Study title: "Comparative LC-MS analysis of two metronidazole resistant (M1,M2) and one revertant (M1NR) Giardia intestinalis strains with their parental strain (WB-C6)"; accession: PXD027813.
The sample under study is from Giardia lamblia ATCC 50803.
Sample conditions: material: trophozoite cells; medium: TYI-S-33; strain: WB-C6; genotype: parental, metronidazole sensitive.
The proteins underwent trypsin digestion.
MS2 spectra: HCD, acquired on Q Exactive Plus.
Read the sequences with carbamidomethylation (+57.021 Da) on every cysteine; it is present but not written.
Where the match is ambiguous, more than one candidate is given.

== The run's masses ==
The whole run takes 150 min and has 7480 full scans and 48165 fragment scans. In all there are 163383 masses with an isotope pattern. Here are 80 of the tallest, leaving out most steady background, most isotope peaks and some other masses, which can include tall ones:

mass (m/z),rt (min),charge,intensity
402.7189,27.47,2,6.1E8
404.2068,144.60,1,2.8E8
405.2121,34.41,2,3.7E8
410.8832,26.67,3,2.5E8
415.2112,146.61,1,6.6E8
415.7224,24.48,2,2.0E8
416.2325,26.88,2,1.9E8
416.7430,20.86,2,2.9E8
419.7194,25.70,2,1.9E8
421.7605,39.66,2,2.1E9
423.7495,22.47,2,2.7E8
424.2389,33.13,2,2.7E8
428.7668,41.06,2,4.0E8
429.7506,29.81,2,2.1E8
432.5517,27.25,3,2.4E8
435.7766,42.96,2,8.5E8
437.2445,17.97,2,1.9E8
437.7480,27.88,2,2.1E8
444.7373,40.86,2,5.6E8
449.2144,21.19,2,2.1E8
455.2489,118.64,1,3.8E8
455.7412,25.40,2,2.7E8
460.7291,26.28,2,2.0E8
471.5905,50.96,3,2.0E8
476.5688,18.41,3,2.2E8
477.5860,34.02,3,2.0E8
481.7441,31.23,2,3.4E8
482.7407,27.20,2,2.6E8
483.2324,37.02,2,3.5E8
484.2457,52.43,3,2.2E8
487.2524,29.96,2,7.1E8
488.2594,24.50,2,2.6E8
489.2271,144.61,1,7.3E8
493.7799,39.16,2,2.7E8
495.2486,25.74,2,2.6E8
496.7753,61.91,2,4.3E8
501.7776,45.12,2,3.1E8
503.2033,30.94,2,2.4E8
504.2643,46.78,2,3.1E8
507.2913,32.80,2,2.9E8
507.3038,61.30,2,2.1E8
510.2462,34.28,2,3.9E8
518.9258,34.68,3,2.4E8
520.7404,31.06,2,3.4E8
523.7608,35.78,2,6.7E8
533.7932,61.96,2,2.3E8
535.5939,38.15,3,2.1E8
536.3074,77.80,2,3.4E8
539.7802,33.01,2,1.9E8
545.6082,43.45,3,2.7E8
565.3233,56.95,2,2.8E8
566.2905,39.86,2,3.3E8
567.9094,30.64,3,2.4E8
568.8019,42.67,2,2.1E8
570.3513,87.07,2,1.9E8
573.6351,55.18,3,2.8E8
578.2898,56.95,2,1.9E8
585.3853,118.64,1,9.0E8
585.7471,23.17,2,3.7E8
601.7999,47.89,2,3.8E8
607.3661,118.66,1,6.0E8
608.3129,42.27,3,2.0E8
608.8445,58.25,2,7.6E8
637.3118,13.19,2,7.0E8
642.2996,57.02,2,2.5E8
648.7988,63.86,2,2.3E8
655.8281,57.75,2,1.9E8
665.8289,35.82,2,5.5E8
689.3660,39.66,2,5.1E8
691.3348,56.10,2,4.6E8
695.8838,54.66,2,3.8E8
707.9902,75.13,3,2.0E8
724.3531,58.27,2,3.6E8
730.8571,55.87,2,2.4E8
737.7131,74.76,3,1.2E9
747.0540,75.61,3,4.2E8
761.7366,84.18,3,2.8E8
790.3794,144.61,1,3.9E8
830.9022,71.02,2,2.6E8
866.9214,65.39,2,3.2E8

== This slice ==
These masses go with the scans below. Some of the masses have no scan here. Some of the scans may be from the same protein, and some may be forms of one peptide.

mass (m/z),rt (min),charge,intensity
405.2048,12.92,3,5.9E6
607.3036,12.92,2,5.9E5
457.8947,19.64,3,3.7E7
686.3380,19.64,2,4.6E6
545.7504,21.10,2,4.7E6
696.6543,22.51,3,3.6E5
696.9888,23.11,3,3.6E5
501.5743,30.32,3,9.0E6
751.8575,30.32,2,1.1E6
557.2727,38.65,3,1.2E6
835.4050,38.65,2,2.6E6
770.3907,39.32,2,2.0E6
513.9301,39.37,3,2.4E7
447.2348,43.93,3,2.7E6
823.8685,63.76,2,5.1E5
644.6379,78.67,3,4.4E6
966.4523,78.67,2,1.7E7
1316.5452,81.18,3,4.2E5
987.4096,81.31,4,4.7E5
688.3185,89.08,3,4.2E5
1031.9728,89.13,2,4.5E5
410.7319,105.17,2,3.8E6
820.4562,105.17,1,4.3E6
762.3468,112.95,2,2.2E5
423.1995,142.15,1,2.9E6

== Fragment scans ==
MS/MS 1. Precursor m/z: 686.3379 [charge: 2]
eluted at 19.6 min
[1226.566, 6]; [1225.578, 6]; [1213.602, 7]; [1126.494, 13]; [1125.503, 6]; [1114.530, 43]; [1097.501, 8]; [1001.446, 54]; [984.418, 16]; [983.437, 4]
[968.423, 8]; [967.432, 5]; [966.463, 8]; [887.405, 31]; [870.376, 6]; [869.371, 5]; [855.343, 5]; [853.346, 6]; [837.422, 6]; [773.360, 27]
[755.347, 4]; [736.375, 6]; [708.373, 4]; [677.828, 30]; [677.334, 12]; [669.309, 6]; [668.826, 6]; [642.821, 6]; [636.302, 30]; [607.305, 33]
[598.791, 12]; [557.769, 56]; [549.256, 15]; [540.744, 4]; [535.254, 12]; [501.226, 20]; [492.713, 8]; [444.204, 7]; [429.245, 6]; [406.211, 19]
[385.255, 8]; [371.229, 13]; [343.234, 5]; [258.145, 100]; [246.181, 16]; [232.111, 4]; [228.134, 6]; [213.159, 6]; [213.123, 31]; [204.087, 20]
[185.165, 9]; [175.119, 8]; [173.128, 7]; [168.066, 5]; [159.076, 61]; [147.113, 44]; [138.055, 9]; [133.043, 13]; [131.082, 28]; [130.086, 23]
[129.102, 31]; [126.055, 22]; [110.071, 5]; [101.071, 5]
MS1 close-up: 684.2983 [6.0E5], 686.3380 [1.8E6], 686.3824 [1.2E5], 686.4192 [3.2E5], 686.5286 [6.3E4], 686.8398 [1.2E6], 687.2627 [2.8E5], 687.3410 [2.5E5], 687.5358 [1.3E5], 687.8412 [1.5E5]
Peaks accounted for: y1 147.113, y2 246.181, y3 406.211, y4 535.254, y5 636.302, y6 773.360, y7 887.405, y7^2+ 444.204, y8 1001.446, y8^2+ 501.226, y9 1114.530, y9^2+ 557.769, y10 1213.602, y10^2+ 607.305, y11^2+ 642.821, b2 159.076, b3 258.145, b4 371.229, b7 736.375, b8 837.422, b9 966.463, b10 1126.494, y1-H2O 129.102, y1-NH3 130.086, y6-H2O 755.347, y7-NH3 870.376, y8-H2O 983.437, y8-NH3 984.418, y8-NH3^2+ 492.713, y9-NH3 1097.501, y9-NH3^2+ 549.256, y10-NH3^2+ 598.791, a2 131.082, a4 343.234, a7 708.373, prec-H2O^2+ 677.334, prec-NH3^2+ 677.828, int VL-CO 185.165, int VL 213.159, int LN 228.134, imm(H) 110.071, imm(C(cam)) 133.043
Possible sequences: {"SAVLNNHTECVK": 0.99}
Protein: Ankyrin repeat protein 1 (GL50803_0027925, A8B440)

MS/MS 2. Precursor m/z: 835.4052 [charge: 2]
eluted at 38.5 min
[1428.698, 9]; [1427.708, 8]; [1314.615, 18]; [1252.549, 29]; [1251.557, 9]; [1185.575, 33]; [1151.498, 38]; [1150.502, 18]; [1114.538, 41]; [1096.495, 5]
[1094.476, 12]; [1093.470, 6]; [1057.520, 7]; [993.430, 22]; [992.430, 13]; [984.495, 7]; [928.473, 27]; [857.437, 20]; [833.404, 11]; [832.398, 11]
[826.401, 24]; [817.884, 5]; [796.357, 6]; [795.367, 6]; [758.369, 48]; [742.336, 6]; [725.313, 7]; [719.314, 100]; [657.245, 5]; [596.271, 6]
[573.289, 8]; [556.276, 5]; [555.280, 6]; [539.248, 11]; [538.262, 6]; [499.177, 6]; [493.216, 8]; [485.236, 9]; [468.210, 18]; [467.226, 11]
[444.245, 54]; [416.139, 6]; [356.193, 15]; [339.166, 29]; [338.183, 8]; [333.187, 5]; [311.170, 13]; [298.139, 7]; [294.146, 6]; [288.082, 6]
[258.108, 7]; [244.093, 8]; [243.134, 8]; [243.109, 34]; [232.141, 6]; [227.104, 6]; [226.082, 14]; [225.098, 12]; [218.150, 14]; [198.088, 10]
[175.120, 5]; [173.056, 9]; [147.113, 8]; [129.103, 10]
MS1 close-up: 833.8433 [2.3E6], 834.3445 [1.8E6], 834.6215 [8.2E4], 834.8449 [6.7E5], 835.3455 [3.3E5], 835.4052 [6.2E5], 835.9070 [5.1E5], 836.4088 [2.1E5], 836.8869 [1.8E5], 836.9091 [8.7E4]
Peaks accounted for: y1 147.113, y2 218.150, y4 444.245, y5 573.289, y7 758.369, y8 857.437, y9 928.473, y10 1057.520, y11 1114.538, y12 1185.575, y13 1314.615, y14 1427.708, b2 243.109, b3 356.193, b4 485.236, b5 556.276, b7 742.336, y1-H2O 129.103, y5-H2O 555.280, b2-H2O 225.098, b2-NH3 226.082, b3-H2O 338.183, b3-NH3 339.166, b4-H2O 467.226, b4-NH3 468.210, b5-H2O 538.262, b5-NH3 539.248, b6-NH3 596.271, b7-NH3 725.313, b8-H2O 795.367, prec-H2O^2+ 826.401, int EP 227.104, int LE 243.134, int QE 258.108, int PEA 298.139
Possible sequences: {"QNLEAGEAVGQEPEAK": 0.99}
Protein: Uncharacterized protein (GL50803_0016266, A8BS92)
Looks chimeric with: GDDGATGTCIPECTGR (2+, m/z 833.84): b2 173.056, y1 175.120, y2 232.141, b3 288.082, y3 333.187, b5 416.139, y4 493.216, y6 719.314, y7 832.398, y8 992.430, y9 1093.470, y10 1150.502

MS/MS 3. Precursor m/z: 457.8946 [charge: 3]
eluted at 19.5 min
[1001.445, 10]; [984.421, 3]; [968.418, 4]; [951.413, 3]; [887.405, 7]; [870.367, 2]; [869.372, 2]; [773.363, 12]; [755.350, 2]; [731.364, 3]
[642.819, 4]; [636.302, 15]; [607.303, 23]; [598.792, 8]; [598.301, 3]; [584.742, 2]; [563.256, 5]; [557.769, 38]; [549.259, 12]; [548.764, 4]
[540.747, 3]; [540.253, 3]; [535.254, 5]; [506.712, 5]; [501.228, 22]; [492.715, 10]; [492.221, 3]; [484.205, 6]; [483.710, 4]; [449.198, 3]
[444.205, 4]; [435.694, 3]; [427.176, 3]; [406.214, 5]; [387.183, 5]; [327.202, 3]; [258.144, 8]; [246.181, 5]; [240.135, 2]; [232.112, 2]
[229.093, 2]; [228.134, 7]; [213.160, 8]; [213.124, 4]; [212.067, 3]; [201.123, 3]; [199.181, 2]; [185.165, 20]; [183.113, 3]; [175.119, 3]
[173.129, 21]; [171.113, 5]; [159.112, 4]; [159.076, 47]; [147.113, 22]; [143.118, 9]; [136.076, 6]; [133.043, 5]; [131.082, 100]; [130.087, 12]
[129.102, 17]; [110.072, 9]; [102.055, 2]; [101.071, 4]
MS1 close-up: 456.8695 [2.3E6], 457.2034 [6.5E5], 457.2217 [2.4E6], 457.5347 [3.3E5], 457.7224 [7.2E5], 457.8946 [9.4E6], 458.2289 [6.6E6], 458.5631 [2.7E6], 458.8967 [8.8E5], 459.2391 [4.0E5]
The same neutral mass as scan 1, in a different charge state and at about the same time. The peaks in common include that scan's y6, y7, y7^2+, y8, y8^2+, y9^2+, y10^2+ and y11^2+.
Peaks accounted for: y1 147.113, y2 246.181, y3 406.214, y4 535.254, y5 636.302, y6 773.363, y6^2+ 387.183, y7 887.405, y7^2+ 444.205, y8 1001.445, y8^2+ 501.228, y9^2+ 557.769, y10^2+ 607.303, y11^2+ 642.819, b2 159.076, b3 258.144, y1-H2O 129.102, y1-NH3 130.087, y6-H2O 755.350, y7-NH3^2+ 435.694, y8-NH3 984.421, y8-H2O^2+ 492.221, y8-NH3^2+ 492.715, y9-H2O^2+ 548.764, y9-NH3^2+ 549.259, y10-H2O^2+ 598.301, y10-NH3^2+ 598.792, b3-H2O 240.135, a2 131.082, int AV-CO 143.118, int AV 171.113, int VL-CO 185.165, int VL 213.160, int LN 228.134, int NN 229.093, int VLN 327.202, imm(E) 102.055, imm(H) 110.072, imm(C(cam)) 133.043
Possible sequences: {"SAVLNNHTECVK": 0.99}
Protein: Ankyrin repeat protein 1 (GL50803_0027925, A8B440)

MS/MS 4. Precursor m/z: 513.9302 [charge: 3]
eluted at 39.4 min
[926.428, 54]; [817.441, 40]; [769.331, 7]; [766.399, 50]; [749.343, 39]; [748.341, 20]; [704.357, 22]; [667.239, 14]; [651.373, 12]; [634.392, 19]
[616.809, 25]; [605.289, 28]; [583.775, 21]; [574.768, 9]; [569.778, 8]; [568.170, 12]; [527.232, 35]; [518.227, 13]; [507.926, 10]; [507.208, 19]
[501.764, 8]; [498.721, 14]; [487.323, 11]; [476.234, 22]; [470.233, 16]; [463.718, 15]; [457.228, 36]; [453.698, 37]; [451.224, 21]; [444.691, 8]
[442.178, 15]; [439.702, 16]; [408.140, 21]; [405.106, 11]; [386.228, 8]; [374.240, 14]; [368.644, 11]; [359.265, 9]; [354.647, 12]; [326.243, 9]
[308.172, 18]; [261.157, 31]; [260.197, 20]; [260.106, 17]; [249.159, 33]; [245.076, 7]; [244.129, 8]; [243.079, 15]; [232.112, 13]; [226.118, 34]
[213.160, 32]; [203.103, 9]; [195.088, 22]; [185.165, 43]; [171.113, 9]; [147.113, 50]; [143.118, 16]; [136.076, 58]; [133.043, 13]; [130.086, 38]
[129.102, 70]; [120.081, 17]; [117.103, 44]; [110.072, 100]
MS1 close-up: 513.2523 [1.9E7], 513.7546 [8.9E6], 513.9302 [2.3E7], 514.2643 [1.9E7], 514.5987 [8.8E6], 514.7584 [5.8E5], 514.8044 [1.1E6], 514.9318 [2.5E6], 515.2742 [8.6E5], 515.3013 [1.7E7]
Peaks accounted for: y1 147.113, y2 261.157, y3 374.240, y4 487.323, y5 634.392, y6^2+ 386.228, y8^2+ 501.764, y10^2+ 616.809, y11^3+ 457.228, y12^3+ 476.234, b2 171.113, b3 308.172, b7 769.331, b8^2+ 453.698, b9^2+ 527.232, b10^2+ 583.775, y1-H2O 129.102, y1-NH3 130.086, y2-NH3 244.129, b8-H2O^2+ 444.691, b9-H2O^2+ 518.227, b10-H2O^2+ 574.768, a2 143.118, prec-H2O^3+ 507.926, imm(H) 110.072, imm(F) 120.081, imm(C(cam)) 133.043
Possible sequences: {"LGHTECAHFLLNK": 0.99}
Protein: Ankyrin repeat protein 1 (GL50803_0027925, A8B440)

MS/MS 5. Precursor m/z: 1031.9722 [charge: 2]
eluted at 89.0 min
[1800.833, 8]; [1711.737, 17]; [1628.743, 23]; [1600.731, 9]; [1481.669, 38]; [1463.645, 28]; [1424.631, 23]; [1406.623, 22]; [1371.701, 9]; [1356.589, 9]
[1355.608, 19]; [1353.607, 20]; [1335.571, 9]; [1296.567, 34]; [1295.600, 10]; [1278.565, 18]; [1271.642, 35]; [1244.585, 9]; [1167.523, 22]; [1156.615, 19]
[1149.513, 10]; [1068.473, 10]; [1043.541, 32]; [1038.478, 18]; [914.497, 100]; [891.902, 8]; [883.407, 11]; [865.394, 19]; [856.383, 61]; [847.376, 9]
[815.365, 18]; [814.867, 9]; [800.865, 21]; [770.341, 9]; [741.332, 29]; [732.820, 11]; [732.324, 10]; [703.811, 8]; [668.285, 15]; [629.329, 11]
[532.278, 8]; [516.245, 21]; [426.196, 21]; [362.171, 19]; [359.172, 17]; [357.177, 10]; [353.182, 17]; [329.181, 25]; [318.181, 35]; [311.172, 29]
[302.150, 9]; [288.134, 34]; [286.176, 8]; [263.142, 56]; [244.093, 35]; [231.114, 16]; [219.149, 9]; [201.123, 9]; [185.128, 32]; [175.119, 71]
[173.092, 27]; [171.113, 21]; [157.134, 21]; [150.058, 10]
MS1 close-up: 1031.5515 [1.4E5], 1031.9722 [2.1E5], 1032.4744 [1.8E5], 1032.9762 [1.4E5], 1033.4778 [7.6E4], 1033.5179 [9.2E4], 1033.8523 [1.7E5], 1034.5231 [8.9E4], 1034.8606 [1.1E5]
Peaks accounted for: y1 150.058, y2 263.142, b3 244.093, b4 357.177, b10 1038.478, b11 1167.523, b12 1296.567, b13 1353.607, b14 1424.631, b15 1481.669, b15^2+ 741.332, b16 1628.743, b16^2+ 814.867, b17^2+ 865.394, b18 1800.833, b5-H2O 426.196, b8-H2O 770.341, b9-H2O 883.407, b11-H2O 1149.513, b12-H2O 1278.565, b13-H2O 1335.571, b13-H2O^2+ 668.285, b14-H2O 1406.623, b14-H2O^2+ 703.811, b15-H2O 1463.645, b15-H2O^2+ 732.324, b15-NH3^2+ 732.820, b17-H2O 1711.737, b17-H2O^2+ 856.383, b18-H2O^2+ 891.902, a4 329.181, a16 1600.731, int AL-CO 157.134, int GL 171.113, int TA 173.092, int AL 185.128, int LS 201.123, int TAL 286.176
Possible sequences: {"EGGLSTNELHEEGAGFTALM": 0.99}
Protein: Ankyrin repeat protein 1 (GL50803_0027925, A8B440)

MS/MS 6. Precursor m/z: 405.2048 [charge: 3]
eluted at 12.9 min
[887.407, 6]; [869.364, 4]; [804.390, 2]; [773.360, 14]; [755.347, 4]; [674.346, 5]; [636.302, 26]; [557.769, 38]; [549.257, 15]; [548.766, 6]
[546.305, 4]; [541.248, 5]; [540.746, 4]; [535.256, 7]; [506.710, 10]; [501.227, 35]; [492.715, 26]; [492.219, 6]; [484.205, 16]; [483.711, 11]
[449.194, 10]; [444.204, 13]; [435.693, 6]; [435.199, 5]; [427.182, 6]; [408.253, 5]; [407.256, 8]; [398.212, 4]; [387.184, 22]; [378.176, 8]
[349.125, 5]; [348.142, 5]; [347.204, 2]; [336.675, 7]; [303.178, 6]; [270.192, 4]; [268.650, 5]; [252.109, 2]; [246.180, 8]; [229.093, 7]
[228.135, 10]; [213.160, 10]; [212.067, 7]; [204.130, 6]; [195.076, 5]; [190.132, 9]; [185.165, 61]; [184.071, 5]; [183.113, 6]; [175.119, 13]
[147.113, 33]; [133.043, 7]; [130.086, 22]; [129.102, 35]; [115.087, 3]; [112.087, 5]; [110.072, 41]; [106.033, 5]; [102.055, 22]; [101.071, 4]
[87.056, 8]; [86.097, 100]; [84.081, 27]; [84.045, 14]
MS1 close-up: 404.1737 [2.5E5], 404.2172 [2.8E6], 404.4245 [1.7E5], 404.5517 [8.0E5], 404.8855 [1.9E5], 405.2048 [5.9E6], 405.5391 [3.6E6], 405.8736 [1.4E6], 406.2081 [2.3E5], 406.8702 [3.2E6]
Against scan 1, this peptide measures about 158.07 Da lighter. Shared peaks include scan 1's y2, y4, y5, y6, y7, y7^2+, y8^2+ and y9^2+. Shifted by that mass: scan 1's b4 to 213.160 (b2 here).
Peaks accounted for: y1 147.113, y2 246.180, y4 535.256, y5 636.302, y6 773.360, y6^2+ 387.184, y7 887.407, y7^2+ 444.204, y8^2+ 501.227, y9^2+ 557.769, b2 213.160, y1-H2O 129.102, y1-NH3 130.086, y6-H2O 755.347, y6-H2O^2+ 378.176, y7-H2O^2+ 435.199, y7-NH3^2+ 435.693, y8-H2O^2+ 492.219, y8-NH3^2+ 492.715, y9-H2O^2+ 548.766, y9-NH3^2+ 549.257, a2 185.165, int LN 228.135, int NN 229.093, int NH 252.109, imm(E-H2O) 84.045, imm(K-NH3) 84.081, imm(L/I) 86.097, imm(N) 87.056, imm(E) 102.055, imm(H) 110.072, imm(C(cam)) 133.043
Possible sequences: {"VLNNHTECVK": 0.99}
Protein: Ankyrin repeat protein 1 (GL50803_0027925, A8B440)

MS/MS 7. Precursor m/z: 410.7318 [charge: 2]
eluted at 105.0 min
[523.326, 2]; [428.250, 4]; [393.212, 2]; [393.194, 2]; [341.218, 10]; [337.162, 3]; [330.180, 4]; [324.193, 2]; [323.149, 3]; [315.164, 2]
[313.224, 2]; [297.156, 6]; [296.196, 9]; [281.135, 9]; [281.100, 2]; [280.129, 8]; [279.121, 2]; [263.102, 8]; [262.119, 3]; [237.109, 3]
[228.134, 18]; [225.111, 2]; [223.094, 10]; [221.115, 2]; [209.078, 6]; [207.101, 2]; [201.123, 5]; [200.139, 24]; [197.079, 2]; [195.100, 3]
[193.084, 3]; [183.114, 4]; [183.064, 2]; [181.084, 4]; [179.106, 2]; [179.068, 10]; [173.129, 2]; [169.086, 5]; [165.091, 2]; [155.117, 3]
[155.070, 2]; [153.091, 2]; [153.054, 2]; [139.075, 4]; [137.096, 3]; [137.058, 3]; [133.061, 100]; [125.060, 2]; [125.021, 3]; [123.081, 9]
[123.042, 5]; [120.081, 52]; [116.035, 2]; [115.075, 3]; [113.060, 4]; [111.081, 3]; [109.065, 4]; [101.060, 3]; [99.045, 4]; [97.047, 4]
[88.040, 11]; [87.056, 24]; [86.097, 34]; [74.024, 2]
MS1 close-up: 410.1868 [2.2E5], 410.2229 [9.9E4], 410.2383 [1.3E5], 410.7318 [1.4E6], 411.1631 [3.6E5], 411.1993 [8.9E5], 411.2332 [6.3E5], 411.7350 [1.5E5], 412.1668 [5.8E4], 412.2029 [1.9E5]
Peaks accounted for: y1 133.061, y2 280.129, y3 393.212, b2 228.134, b3 341.218, b4 428.250, y1-NH3 116.035, y2-H2O 262.119, y2-NH3 263.102, b3-NH3 324.193, b5-H2O 523.326, a1 87.056, a2 200.139, a3 313.224, int LS-CO 173.129, int LS-H2O 183.114, int LS 201.123, imm(L/I) 86.097, imm(F) 120.081
Possible sequences: {"NLLSLFN": 0.98}
Protein: Ankyrin repeat protein 1 (GL50803_0027925, A8B440)

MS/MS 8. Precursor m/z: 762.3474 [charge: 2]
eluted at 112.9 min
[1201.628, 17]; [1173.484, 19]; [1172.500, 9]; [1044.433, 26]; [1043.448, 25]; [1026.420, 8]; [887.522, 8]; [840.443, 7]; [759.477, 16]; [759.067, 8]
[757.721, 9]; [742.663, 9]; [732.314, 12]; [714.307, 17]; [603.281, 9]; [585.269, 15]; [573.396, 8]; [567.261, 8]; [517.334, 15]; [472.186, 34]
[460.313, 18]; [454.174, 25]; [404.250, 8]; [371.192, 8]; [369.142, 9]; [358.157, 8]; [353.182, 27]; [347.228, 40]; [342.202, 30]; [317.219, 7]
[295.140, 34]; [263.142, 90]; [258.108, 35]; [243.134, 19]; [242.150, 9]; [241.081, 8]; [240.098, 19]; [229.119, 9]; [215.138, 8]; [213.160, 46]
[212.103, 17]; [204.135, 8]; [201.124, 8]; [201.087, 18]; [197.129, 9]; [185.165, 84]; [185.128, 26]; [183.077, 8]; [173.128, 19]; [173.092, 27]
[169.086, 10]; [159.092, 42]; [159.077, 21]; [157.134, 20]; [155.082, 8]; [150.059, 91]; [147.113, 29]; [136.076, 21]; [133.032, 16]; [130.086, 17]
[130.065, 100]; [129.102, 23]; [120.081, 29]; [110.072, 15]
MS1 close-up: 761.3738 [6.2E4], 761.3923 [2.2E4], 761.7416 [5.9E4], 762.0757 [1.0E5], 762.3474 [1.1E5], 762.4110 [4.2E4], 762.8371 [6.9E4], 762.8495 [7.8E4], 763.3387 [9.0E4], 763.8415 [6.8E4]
Peaks accounted for: y1 150.059, y2 263.142, b2 201.087, b3 258.108, b6 603.281, b2-H2O 183.077, b3-H2O 240.098, b5-H2O 472.186, b6-H2O 585.269, b7-H2O 714.307, b11-H2O 1172.500, b11-NH3 1173.484, a2 173.092, imm(W) 159.092
Possible sequences: {"EAGMTLENGWTALM": 0.90}
Protein: Ankyrin repeat protein 1 (GL50803_0027925, A8B440)

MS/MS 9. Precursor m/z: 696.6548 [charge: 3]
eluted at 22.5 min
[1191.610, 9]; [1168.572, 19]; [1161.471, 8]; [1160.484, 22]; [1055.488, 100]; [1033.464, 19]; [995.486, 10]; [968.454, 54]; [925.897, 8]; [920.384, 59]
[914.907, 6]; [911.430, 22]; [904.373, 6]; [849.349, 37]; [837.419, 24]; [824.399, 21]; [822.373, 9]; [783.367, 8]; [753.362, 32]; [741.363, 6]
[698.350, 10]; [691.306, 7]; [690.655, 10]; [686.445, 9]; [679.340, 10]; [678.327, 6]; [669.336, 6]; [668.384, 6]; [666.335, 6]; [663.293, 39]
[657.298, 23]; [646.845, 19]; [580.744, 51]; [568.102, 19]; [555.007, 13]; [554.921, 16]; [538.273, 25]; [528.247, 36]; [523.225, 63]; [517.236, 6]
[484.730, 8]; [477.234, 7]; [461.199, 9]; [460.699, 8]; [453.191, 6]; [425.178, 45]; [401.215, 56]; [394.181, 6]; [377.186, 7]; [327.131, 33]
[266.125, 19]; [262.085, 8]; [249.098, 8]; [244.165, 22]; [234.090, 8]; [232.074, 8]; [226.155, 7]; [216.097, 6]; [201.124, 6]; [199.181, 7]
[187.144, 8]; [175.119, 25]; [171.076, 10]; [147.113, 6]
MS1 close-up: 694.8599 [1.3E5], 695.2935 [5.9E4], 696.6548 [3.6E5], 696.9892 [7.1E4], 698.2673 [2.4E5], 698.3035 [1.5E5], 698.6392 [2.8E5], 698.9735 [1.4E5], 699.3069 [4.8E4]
Peaks accounted for: y1 175.119, y3 401.215, y4 538.273, y5 666.335, y6 753.362, y6^2+ 377.186, y7 824.399, y8 911.430, y9 968.454, y9^2+ 484.730, y10 1055.488, y10^2+ 528.247, y11 1168.572, y15^2+ 783.367, b2 266.125, b3 394.181, b4 523.225, b7 849.349, b7^2+ 425.178, b8 920.384, b8^2+ 460.699, b9 1033.464, b9^2+ 517.236, b2-NH3 249.098, prec-H2O^3+ 690.655, int LS 201.124, int SQ 216.097, int PND 327.131
Possible sequences: {"HQQEPNDALSGSASQHPER": 0.99}
Protein: Uncharacterized protein (GL50803_0016266, A8BS92)

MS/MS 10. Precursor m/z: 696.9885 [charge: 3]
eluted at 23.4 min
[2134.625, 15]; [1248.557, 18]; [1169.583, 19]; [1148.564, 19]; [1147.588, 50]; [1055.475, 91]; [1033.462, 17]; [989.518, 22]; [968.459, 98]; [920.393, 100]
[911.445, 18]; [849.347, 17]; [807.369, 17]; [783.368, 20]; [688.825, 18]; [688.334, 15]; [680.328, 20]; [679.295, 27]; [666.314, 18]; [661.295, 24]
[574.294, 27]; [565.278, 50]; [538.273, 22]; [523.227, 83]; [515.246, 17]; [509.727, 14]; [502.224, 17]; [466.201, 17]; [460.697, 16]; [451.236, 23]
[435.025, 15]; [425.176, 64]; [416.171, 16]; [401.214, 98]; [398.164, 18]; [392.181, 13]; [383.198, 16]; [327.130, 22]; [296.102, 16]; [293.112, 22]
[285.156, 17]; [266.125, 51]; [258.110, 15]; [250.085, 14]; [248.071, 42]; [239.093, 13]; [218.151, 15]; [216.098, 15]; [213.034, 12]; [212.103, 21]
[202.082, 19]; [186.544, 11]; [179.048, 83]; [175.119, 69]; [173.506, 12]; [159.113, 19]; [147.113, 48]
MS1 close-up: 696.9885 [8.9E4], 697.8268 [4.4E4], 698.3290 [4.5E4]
Peaks accounted for: y1 175.119, y3 401.214, y4 538.273, y8 911.445, y9 968.459, y10 1055.475, y15^2+ 783.368, b2 266.125, b4 523.227, b7 849.347, b7^2+ 425.176, b8 920.393, b8^2+ 460.697, b9 1033.462, y3-H2O 383.198, y7-NH3 807.369, b7-H2O^2+ 416.171, int PN 212.103, int SQ 216.098, int QE 258.110, int PND 327.130, int PNDA 398.164
Possible sequences: {"HQQEPNDALSGSASQHPER via the M+1 peak": 0.99}
Protein: Uncharacterized protein (GL50803_0016266, A8BS92)

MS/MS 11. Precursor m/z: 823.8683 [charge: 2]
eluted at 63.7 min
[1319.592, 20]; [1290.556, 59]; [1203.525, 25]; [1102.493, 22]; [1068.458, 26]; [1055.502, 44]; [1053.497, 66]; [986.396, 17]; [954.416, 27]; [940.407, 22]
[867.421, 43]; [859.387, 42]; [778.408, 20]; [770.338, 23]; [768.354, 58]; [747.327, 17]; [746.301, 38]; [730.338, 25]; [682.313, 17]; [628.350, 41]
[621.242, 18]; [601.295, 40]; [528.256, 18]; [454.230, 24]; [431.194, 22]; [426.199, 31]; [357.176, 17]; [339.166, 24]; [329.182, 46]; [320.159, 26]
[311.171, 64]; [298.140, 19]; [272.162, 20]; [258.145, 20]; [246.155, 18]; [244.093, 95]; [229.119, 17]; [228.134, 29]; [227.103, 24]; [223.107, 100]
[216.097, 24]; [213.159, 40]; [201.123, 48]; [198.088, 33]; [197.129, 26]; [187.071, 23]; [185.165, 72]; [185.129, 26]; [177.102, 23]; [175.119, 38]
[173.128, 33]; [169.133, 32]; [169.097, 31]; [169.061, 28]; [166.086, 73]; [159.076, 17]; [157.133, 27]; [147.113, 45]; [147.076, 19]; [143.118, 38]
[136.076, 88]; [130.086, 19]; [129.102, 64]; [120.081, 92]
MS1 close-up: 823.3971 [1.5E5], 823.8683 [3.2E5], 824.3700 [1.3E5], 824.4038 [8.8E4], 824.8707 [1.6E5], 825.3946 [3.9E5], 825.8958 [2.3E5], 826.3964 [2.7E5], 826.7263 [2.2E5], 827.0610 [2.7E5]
Peaks accounted for: y1 166.086, y2 223.107, y8 859.387, y11 1203.525, y12 1290.556, b2 187.071, b3 244.093, b4 357.176, b2-H2O 169.061, b4-H2O 339.166, b5-H2O 426.199, b8-H2O 770.338, a2 159.076, a3 216.097, a4 329.182, int GGL 228.134, int GLS 258.145, imm(F) 120.081
Possible sequences: {"EGGLSTNELHEEGAGF": 0.99}
Protein: Ankyrin repeat protein 1 (GL50803_0027925, A8B440)

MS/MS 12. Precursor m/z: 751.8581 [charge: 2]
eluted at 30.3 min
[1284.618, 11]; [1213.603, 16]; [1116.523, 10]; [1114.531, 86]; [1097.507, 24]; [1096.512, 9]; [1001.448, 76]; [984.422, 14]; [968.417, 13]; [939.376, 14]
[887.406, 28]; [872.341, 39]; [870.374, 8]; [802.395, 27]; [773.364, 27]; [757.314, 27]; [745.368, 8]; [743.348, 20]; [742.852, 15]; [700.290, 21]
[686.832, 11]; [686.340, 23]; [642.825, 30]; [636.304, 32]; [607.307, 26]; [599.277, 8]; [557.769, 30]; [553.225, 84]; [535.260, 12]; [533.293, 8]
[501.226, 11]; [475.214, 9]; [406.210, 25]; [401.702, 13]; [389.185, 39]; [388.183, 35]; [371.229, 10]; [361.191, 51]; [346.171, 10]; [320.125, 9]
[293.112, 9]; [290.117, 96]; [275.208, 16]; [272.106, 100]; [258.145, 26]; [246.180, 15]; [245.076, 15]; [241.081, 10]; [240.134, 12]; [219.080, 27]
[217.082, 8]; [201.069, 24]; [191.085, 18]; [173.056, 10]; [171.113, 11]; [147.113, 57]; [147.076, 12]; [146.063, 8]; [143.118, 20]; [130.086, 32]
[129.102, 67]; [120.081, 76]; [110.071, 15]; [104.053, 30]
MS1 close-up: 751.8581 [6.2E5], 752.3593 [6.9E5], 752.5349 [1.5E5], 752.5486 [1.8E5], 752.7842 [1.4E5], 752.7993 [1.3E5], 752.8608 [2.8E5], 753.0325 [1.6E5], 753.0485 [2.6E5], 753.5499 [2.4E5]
Against scan 3, the neutral mass is about 131.04 Da heavier. Shared peaks include scan 3's y5, y6, y7, y8, y8^2+, y9^2+, y10^2+ and y11^2+. Shifted by that mass: that scan's b2 to 290.117 (b3 here), b3 to 389.185 (b4 here).
Peaks accounted for: y1 147.113, y2 246.180, y3 406.210, y4 535.260, y5 636.304, y6 773.364, y7 887.406, y8 1001.448, y8^2+ 501.226, y9 1114.531, y9^2+ 557.769, y10 1213.603, y10^2+ 607.307, y11^2+ 642.825, y12^2+ 686.340, b2 219.080, b3 290.117, b4 389.185, b10 1097.507, y1-H2O 129.102, y1-NH3 130.086, y7-NH3 870.374, y8-NH3 984.422, y9-H2O 1096.512, b2-H2O 201.069, b3-H2O 272.106, a2 191.085, a4 361.191, prec-H2O^2+ 742.852, prec-NH3^2+ 743.348, int AV-CO 143.118, int AV 171.113, int SAV-H2O 240.134, int SAV 258.145, int SAVL 371.229, imm(M) 104.053, imm(H) 110.071
Possible sequences: {"MSAVLNNHTECVK": 0.99}
Protein: Ankyrin repeat protein 1 (GL50803_0027925, A8B440)

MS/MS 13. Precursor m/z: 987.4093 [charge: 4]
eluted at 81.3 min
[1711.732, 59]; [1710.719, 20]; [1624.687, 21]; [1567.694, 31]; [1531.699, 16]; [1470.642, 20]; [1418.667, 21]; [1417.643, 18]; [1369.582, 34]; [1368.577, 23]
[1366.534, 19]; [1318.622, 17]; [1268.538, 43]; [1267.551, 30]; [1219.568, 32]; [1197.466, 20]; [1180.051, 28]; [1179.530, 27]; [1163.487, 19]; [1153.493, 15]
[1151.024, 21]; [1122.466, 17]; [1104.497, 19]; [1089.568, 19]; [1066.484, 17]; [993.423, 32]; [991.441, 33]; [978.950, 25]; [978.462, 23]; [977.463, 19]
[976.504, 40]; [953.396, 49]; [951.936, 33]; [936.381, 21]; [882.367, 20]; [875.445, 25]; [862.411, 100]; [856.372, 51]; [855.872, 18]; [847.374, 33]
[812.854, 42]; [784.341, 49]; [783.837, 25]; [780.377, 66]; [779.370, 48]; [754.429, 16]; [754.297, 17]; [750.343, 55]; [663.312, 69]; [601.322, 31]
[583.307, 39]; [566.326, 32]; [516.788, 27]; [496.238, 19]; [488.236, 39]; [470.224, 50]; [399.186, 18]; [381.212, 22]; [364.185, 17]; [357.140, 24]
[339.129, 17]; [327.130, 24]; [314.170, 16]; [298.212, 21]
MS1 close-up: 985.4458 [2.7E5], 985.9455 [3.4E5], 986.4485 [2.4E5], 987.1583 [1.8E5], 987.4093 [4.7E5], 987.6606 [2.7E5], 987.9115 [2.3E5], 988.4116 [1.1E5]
Peaks accounted for: y3 314.170, y6 663.312, y7 750.343, y9 993.423, y10 1122.466, y12 1366.534, b5 488.236, b6 601.322, b4-H2O 357.140, b5-H2O 470.224, b6-H2O 583.307, int PND 327.130
Possible sequences: {"ADTSILPNDPTNDQAPDYNTCEFDEENESPDHPTP via the M+1 peak": 0.55, "other": 0.45}
Protein: Uncharacterized protein (GL50803_0016266, A8BS92), if the peptide is right

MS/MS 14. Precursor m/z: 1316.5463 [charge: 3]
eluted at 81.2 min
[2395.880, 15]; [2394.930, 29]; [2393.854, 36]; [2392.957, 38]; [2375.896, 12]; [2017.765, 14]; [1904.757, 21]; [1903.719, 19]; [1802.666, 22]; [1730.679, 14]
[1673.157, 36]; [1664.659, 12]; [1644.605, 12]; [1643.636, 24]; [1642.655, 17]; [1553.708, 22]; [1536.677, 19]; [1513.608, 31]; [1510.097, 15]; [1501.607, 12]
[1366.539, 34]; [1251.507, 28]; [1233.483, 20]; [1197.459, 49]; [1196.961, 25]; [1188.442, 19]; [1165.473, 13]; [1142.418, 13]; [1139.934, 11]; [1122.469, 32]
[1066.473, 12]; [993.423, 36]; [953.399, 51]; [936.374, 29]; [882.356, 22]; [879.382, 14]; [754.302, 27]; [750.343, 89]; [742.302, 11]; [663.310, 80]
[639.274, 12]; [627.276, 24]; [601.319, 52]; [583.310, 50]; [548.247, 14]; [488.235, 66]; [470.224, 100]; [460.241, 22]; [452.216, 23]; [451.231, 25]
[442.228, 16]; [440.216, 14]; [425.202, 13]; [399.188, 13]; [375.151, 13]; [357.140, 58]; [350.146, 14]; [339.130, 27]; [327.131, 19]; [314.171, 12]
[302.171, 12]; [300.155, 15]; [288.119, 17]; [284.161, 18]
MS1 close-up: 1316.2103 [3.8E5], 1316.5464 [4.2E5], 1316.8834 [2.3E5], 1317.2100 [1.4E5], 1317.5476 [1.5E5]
Peaks accounted for: y3 314.171, y4 451.231, y6 663.310, y7 750.343, y8 879.382, y9 993.423, y10 1122.469, y11 1251.507, y12 1366.539, y13 1513.608, y14 1642.655, y15 1802.666, y16 1903.719, y17 2017.765, y20^2+ 1196.961, y26^2+ 1510.097, y29^2+ 1673.157, b3 288.119, b4 375.151, b5 488.235, b6 601.319, b15 1553.708, y5-H2O 548.247, y20-NH3 2375.896, y20-NH3^2+ 1188.442, b4-H2O 357.140, b5-H2O 470.224, b6-H2O 583.310, b15-NH3 1536.677, a5 460.241, int TSI-H2O 284.161, int TSI 302.171, int PND 327.131, int PDH 350.146, int LPND 440.216, int PTNDQA 627.276, int PNDPTN 639.274, y20^2+ isotope 1197.459
Possible sequences: {"ADTSILPNDPTNDQAPDYNTCEFDEENESPDHPTP via the M+2 peak": 0.99}
Protein: Uncharacterized protein (GL50803_0016266, A8BS92)

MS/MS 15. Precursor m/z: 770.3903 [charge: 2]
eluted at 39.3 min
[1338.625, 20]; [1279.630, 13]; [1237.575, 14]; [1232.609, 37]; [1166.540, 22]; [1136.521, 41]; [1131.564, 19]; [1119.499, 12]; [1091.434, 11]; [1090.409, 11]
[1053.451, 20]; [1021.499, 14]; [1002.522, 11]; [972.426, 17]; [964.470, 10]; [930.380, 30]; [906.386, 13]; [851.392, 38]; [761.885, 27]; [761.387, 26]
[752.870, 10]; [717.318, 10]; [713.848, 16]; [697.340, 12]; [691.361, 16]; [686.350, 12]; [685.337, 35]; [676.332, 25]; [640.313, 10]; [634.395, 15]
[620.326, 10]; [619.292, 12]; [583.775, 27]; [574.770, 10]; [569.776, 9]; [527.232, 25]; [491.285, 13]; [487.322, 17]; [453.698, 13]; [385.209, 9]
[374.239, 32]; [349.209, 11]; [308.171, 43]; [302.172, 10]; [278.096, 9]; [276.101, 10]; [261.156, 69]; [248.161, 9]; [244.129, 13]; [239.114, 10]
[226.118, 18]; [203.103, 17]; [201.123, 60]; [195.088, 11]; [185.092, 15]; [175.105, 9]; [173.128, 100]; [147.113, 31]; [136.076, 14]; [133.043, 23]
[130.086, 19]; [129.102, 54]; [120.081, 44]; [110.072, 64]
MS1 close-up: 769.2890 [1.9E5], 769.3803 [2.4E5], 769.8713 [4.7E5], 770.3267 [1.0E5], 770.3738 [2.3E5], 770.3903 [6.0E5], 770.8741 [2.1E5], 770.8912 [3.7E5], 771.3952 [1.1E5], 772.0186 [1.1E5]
Same neutral mass as scan 4, at another charge and at about the same time. Recurring here: that scan's b8^2+, b9^2+, b10^2+, y1, y2, y3, y4 and y5.
Peaks accounted for: y1 147.113, y2 261.156, y3 374.239, y4 487.322, y5 634.395, y8 1002.522, y9 1131.564, y10 1232.609, y11^2+ 685.337, y12^2+ 713.848, b3 308.171, b8 906.386, b8^2+ 453.698, b9 1053.451, b9^2+ 527.232, b10 1166.540, b10^2+ 583.775, b11 1279.630, b11^2+ 640.313, b12^2+ 697.340, y1-H2O 129.102, y1-NH3 130.086, y2-NH3 244.129, y11-H2O^2+ 676.332, b10-H2O^2+ 574.770, prec-H2O^2+ 761.387, prec-NH3^2+ 761.885, int GH 195.088, int HT 239.114, imm(H) 110.072, imm(F) 120.081, imm(C(cam)) 133.043
Possible sequences: {"LGHTECAHFLLNK": 0.99}
Protein: Ankyrin repeat protein 1 (GL50803_0027925, A8B440)

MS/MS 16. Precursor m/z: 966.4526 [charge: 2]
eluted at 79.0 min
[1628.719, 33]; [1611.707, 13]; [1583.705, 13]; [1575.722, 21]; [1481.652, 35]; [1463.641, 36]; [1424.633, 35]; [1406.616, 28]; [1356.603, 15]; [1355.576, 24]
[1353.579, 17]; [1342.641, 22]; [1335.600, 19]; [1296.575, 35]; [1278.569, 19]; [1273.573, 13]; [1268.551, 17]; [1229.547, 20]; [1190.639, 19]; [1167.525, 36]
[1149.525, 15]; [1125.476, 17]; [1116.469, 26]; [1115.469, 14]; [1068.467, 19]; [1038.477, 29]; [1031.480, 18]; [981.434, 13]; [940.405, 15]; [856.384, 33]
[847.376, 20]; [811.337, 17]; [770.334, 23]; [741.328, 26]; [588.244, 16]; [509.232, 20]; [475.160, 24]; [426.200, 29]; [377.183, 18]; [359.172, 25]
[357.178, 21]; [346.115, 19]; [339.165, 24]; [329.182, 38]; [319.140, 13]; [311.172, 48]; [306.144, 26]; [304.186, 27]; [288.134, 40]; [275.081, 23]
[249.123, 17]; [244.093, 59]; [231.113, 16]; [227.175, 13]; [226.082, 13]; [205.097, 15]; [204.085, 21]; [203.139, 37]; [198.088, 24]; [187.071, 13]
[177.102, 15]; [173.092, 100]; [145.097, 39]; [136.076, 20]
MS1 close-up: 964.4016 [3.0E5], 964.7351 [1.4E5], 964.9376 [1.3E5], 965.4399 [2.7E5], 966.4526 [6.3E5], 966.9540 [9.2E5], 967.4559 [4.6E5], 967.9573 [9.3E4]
Compared with scan 5, the neutral mass is about 131.04 Da lighter. The peaks in common include scan 5's b10, b11, b12, b13, b14, b15, b15^2+ and b16.
Peaks accounted for: y2 203.139, y3 304.186, y10 1031.480, y15 1575.722, b2 187.071, b3 244.093, b4 357.178, b10 1038.477, b11 1167.525, b12 1296.575, b13 1353.579, b14 1424.633, b15 1481.652, b15^2+ 741.328, b16 1628.719, b3-H2O 226.082, b4-H2O 339.165, b5-H2O 426.200, b8-H2O 770.334, b11-H2O 1149.525, b12-H2O 1278.569, b14-H2O 1406.616, b15-H2O 1463.641, b16-NH3 1611.707, b17-H2O^2+ 856.384, a4 329.182, int TA-CO 145.097, int TA 173.092, int GF-CO 177.102, int GF 205.097, int FT-H2O 231.113, int FT 249.123, int GFT-H2O 288.134, int GFT 306.144, int AGFT 377.183, int ELHE 509.232
Possible sequences: {"EGGLSTNELHEEGAGFTAL": 0.99}
Protein: Ankyrin repeat protein 1 (GL50803_0027925, A8B440)

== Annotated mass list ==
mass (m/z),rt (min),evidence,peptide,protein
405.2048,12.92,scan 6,VLNNHTECVK,Ankyrin repeat protein 1 (A8B440)
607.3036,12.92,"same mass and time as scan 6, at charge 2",VLNNHTECVK,Ankyrin repeat protein 1 (A8B440)
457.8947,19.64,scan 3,SAVLNNHTECVK,Ankyrin repeat protein 1 (A8B440)
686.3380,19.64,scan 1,SAVLNNHTECVK,Ankyrin repeat protein 1 (A8B440)
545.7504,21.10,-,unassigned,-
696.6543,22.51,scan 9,HQQEPNDALSGSASQHPER,Uncharacterized protein (A8BS92)
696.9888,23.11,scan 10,HQQEPNDALSGSASQHPER via the M+1 peak,Uncharacterized protein (A8BS92)
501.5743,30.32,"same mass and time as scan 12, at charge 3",MSAVLNNHTECVK,Ankyrin repeat protein 1 (A8B440)
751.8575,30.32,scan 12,MSAVLNNHTECVK,Ankyrin repeat protein 1 (A8B440)
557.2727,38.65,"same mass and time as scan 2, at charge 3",QNLEAGEAVGQEPEAK,Uncharacterized protein (A8BS92)
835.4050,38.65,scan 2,QNLEAGEAVGQEPEAK,Uncharacterized protein (A8BS92)
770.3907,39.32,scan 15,LGHTECAHFLLNK,Ankyrin repeat protein 1 (A8B440)
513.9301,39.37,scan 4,LGHTECAHFLLNK,Ankyrin repeat protein 1 (A8B440)
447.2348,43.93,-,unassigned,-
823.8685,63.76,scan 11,EGGLSTNELHEEGAGF,Ankyrin repeat protein 1 (A8B440)
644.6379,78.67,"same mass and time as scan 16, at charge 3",EGGLSTNELHEEGAGFTAL,Ankyrin repeat protein 1 (A8B440)
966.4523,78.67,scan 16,EGGLSTNELHEEGAGFTAL,Ankyrin repeat protein 1 (A8B440)
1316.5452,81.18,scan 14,ADTSILPNDPTNDQAPDYNTCEFDEENESPDHPTP via the M+2 peak,Uncharacterized protein (A8BS92)
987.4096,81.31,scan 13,ADTSILPNDPTNDQAPDYNTCEFDEENESPDHPTP via the M+1 peak (uncertain),"Uncharacterized protein (A8BS92), if the peptide is right"
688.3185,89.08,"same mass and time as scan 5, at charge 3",EGGLSTNELHEEGAGFTALM,Ankyrin repeat protein 1 (A8B440)
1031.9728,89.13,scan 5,EGGLSTNELHEEGAGFTALM,Ankyrin repeat protein 1 (A8B440)
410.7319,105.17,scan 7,NLLSLFN,Ankyrin repeat protein 1 (A8B440)
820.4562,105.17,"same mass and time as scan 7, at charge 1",NLLSLFN,Ankyrin repeat protein 1 (A8B440)
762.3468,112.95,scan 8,EAGMTLENGWTALM,Ankyrin repeat protein 1 (A8B440)
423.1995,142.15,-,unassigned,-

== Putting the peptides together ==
- Scans 1, 3, 4, 5, 6, 7, 8, 11, 12, 15 and 16: 9 peptides of Ankyrin repeat protein 1 (GL50803_0027925, A8B440). These scans cover residues 690-715, 721-740, 745-757 and 780-786 of its 786 residues.
- Scans 2, 9, 10 and 14: 3 peptides of Uncharacterized protein (GL50803_0016266, A8BS92). These scans cover residues 28-43, 47-65 and 370-404 of its 404 residues. Scan 13 may belong here too.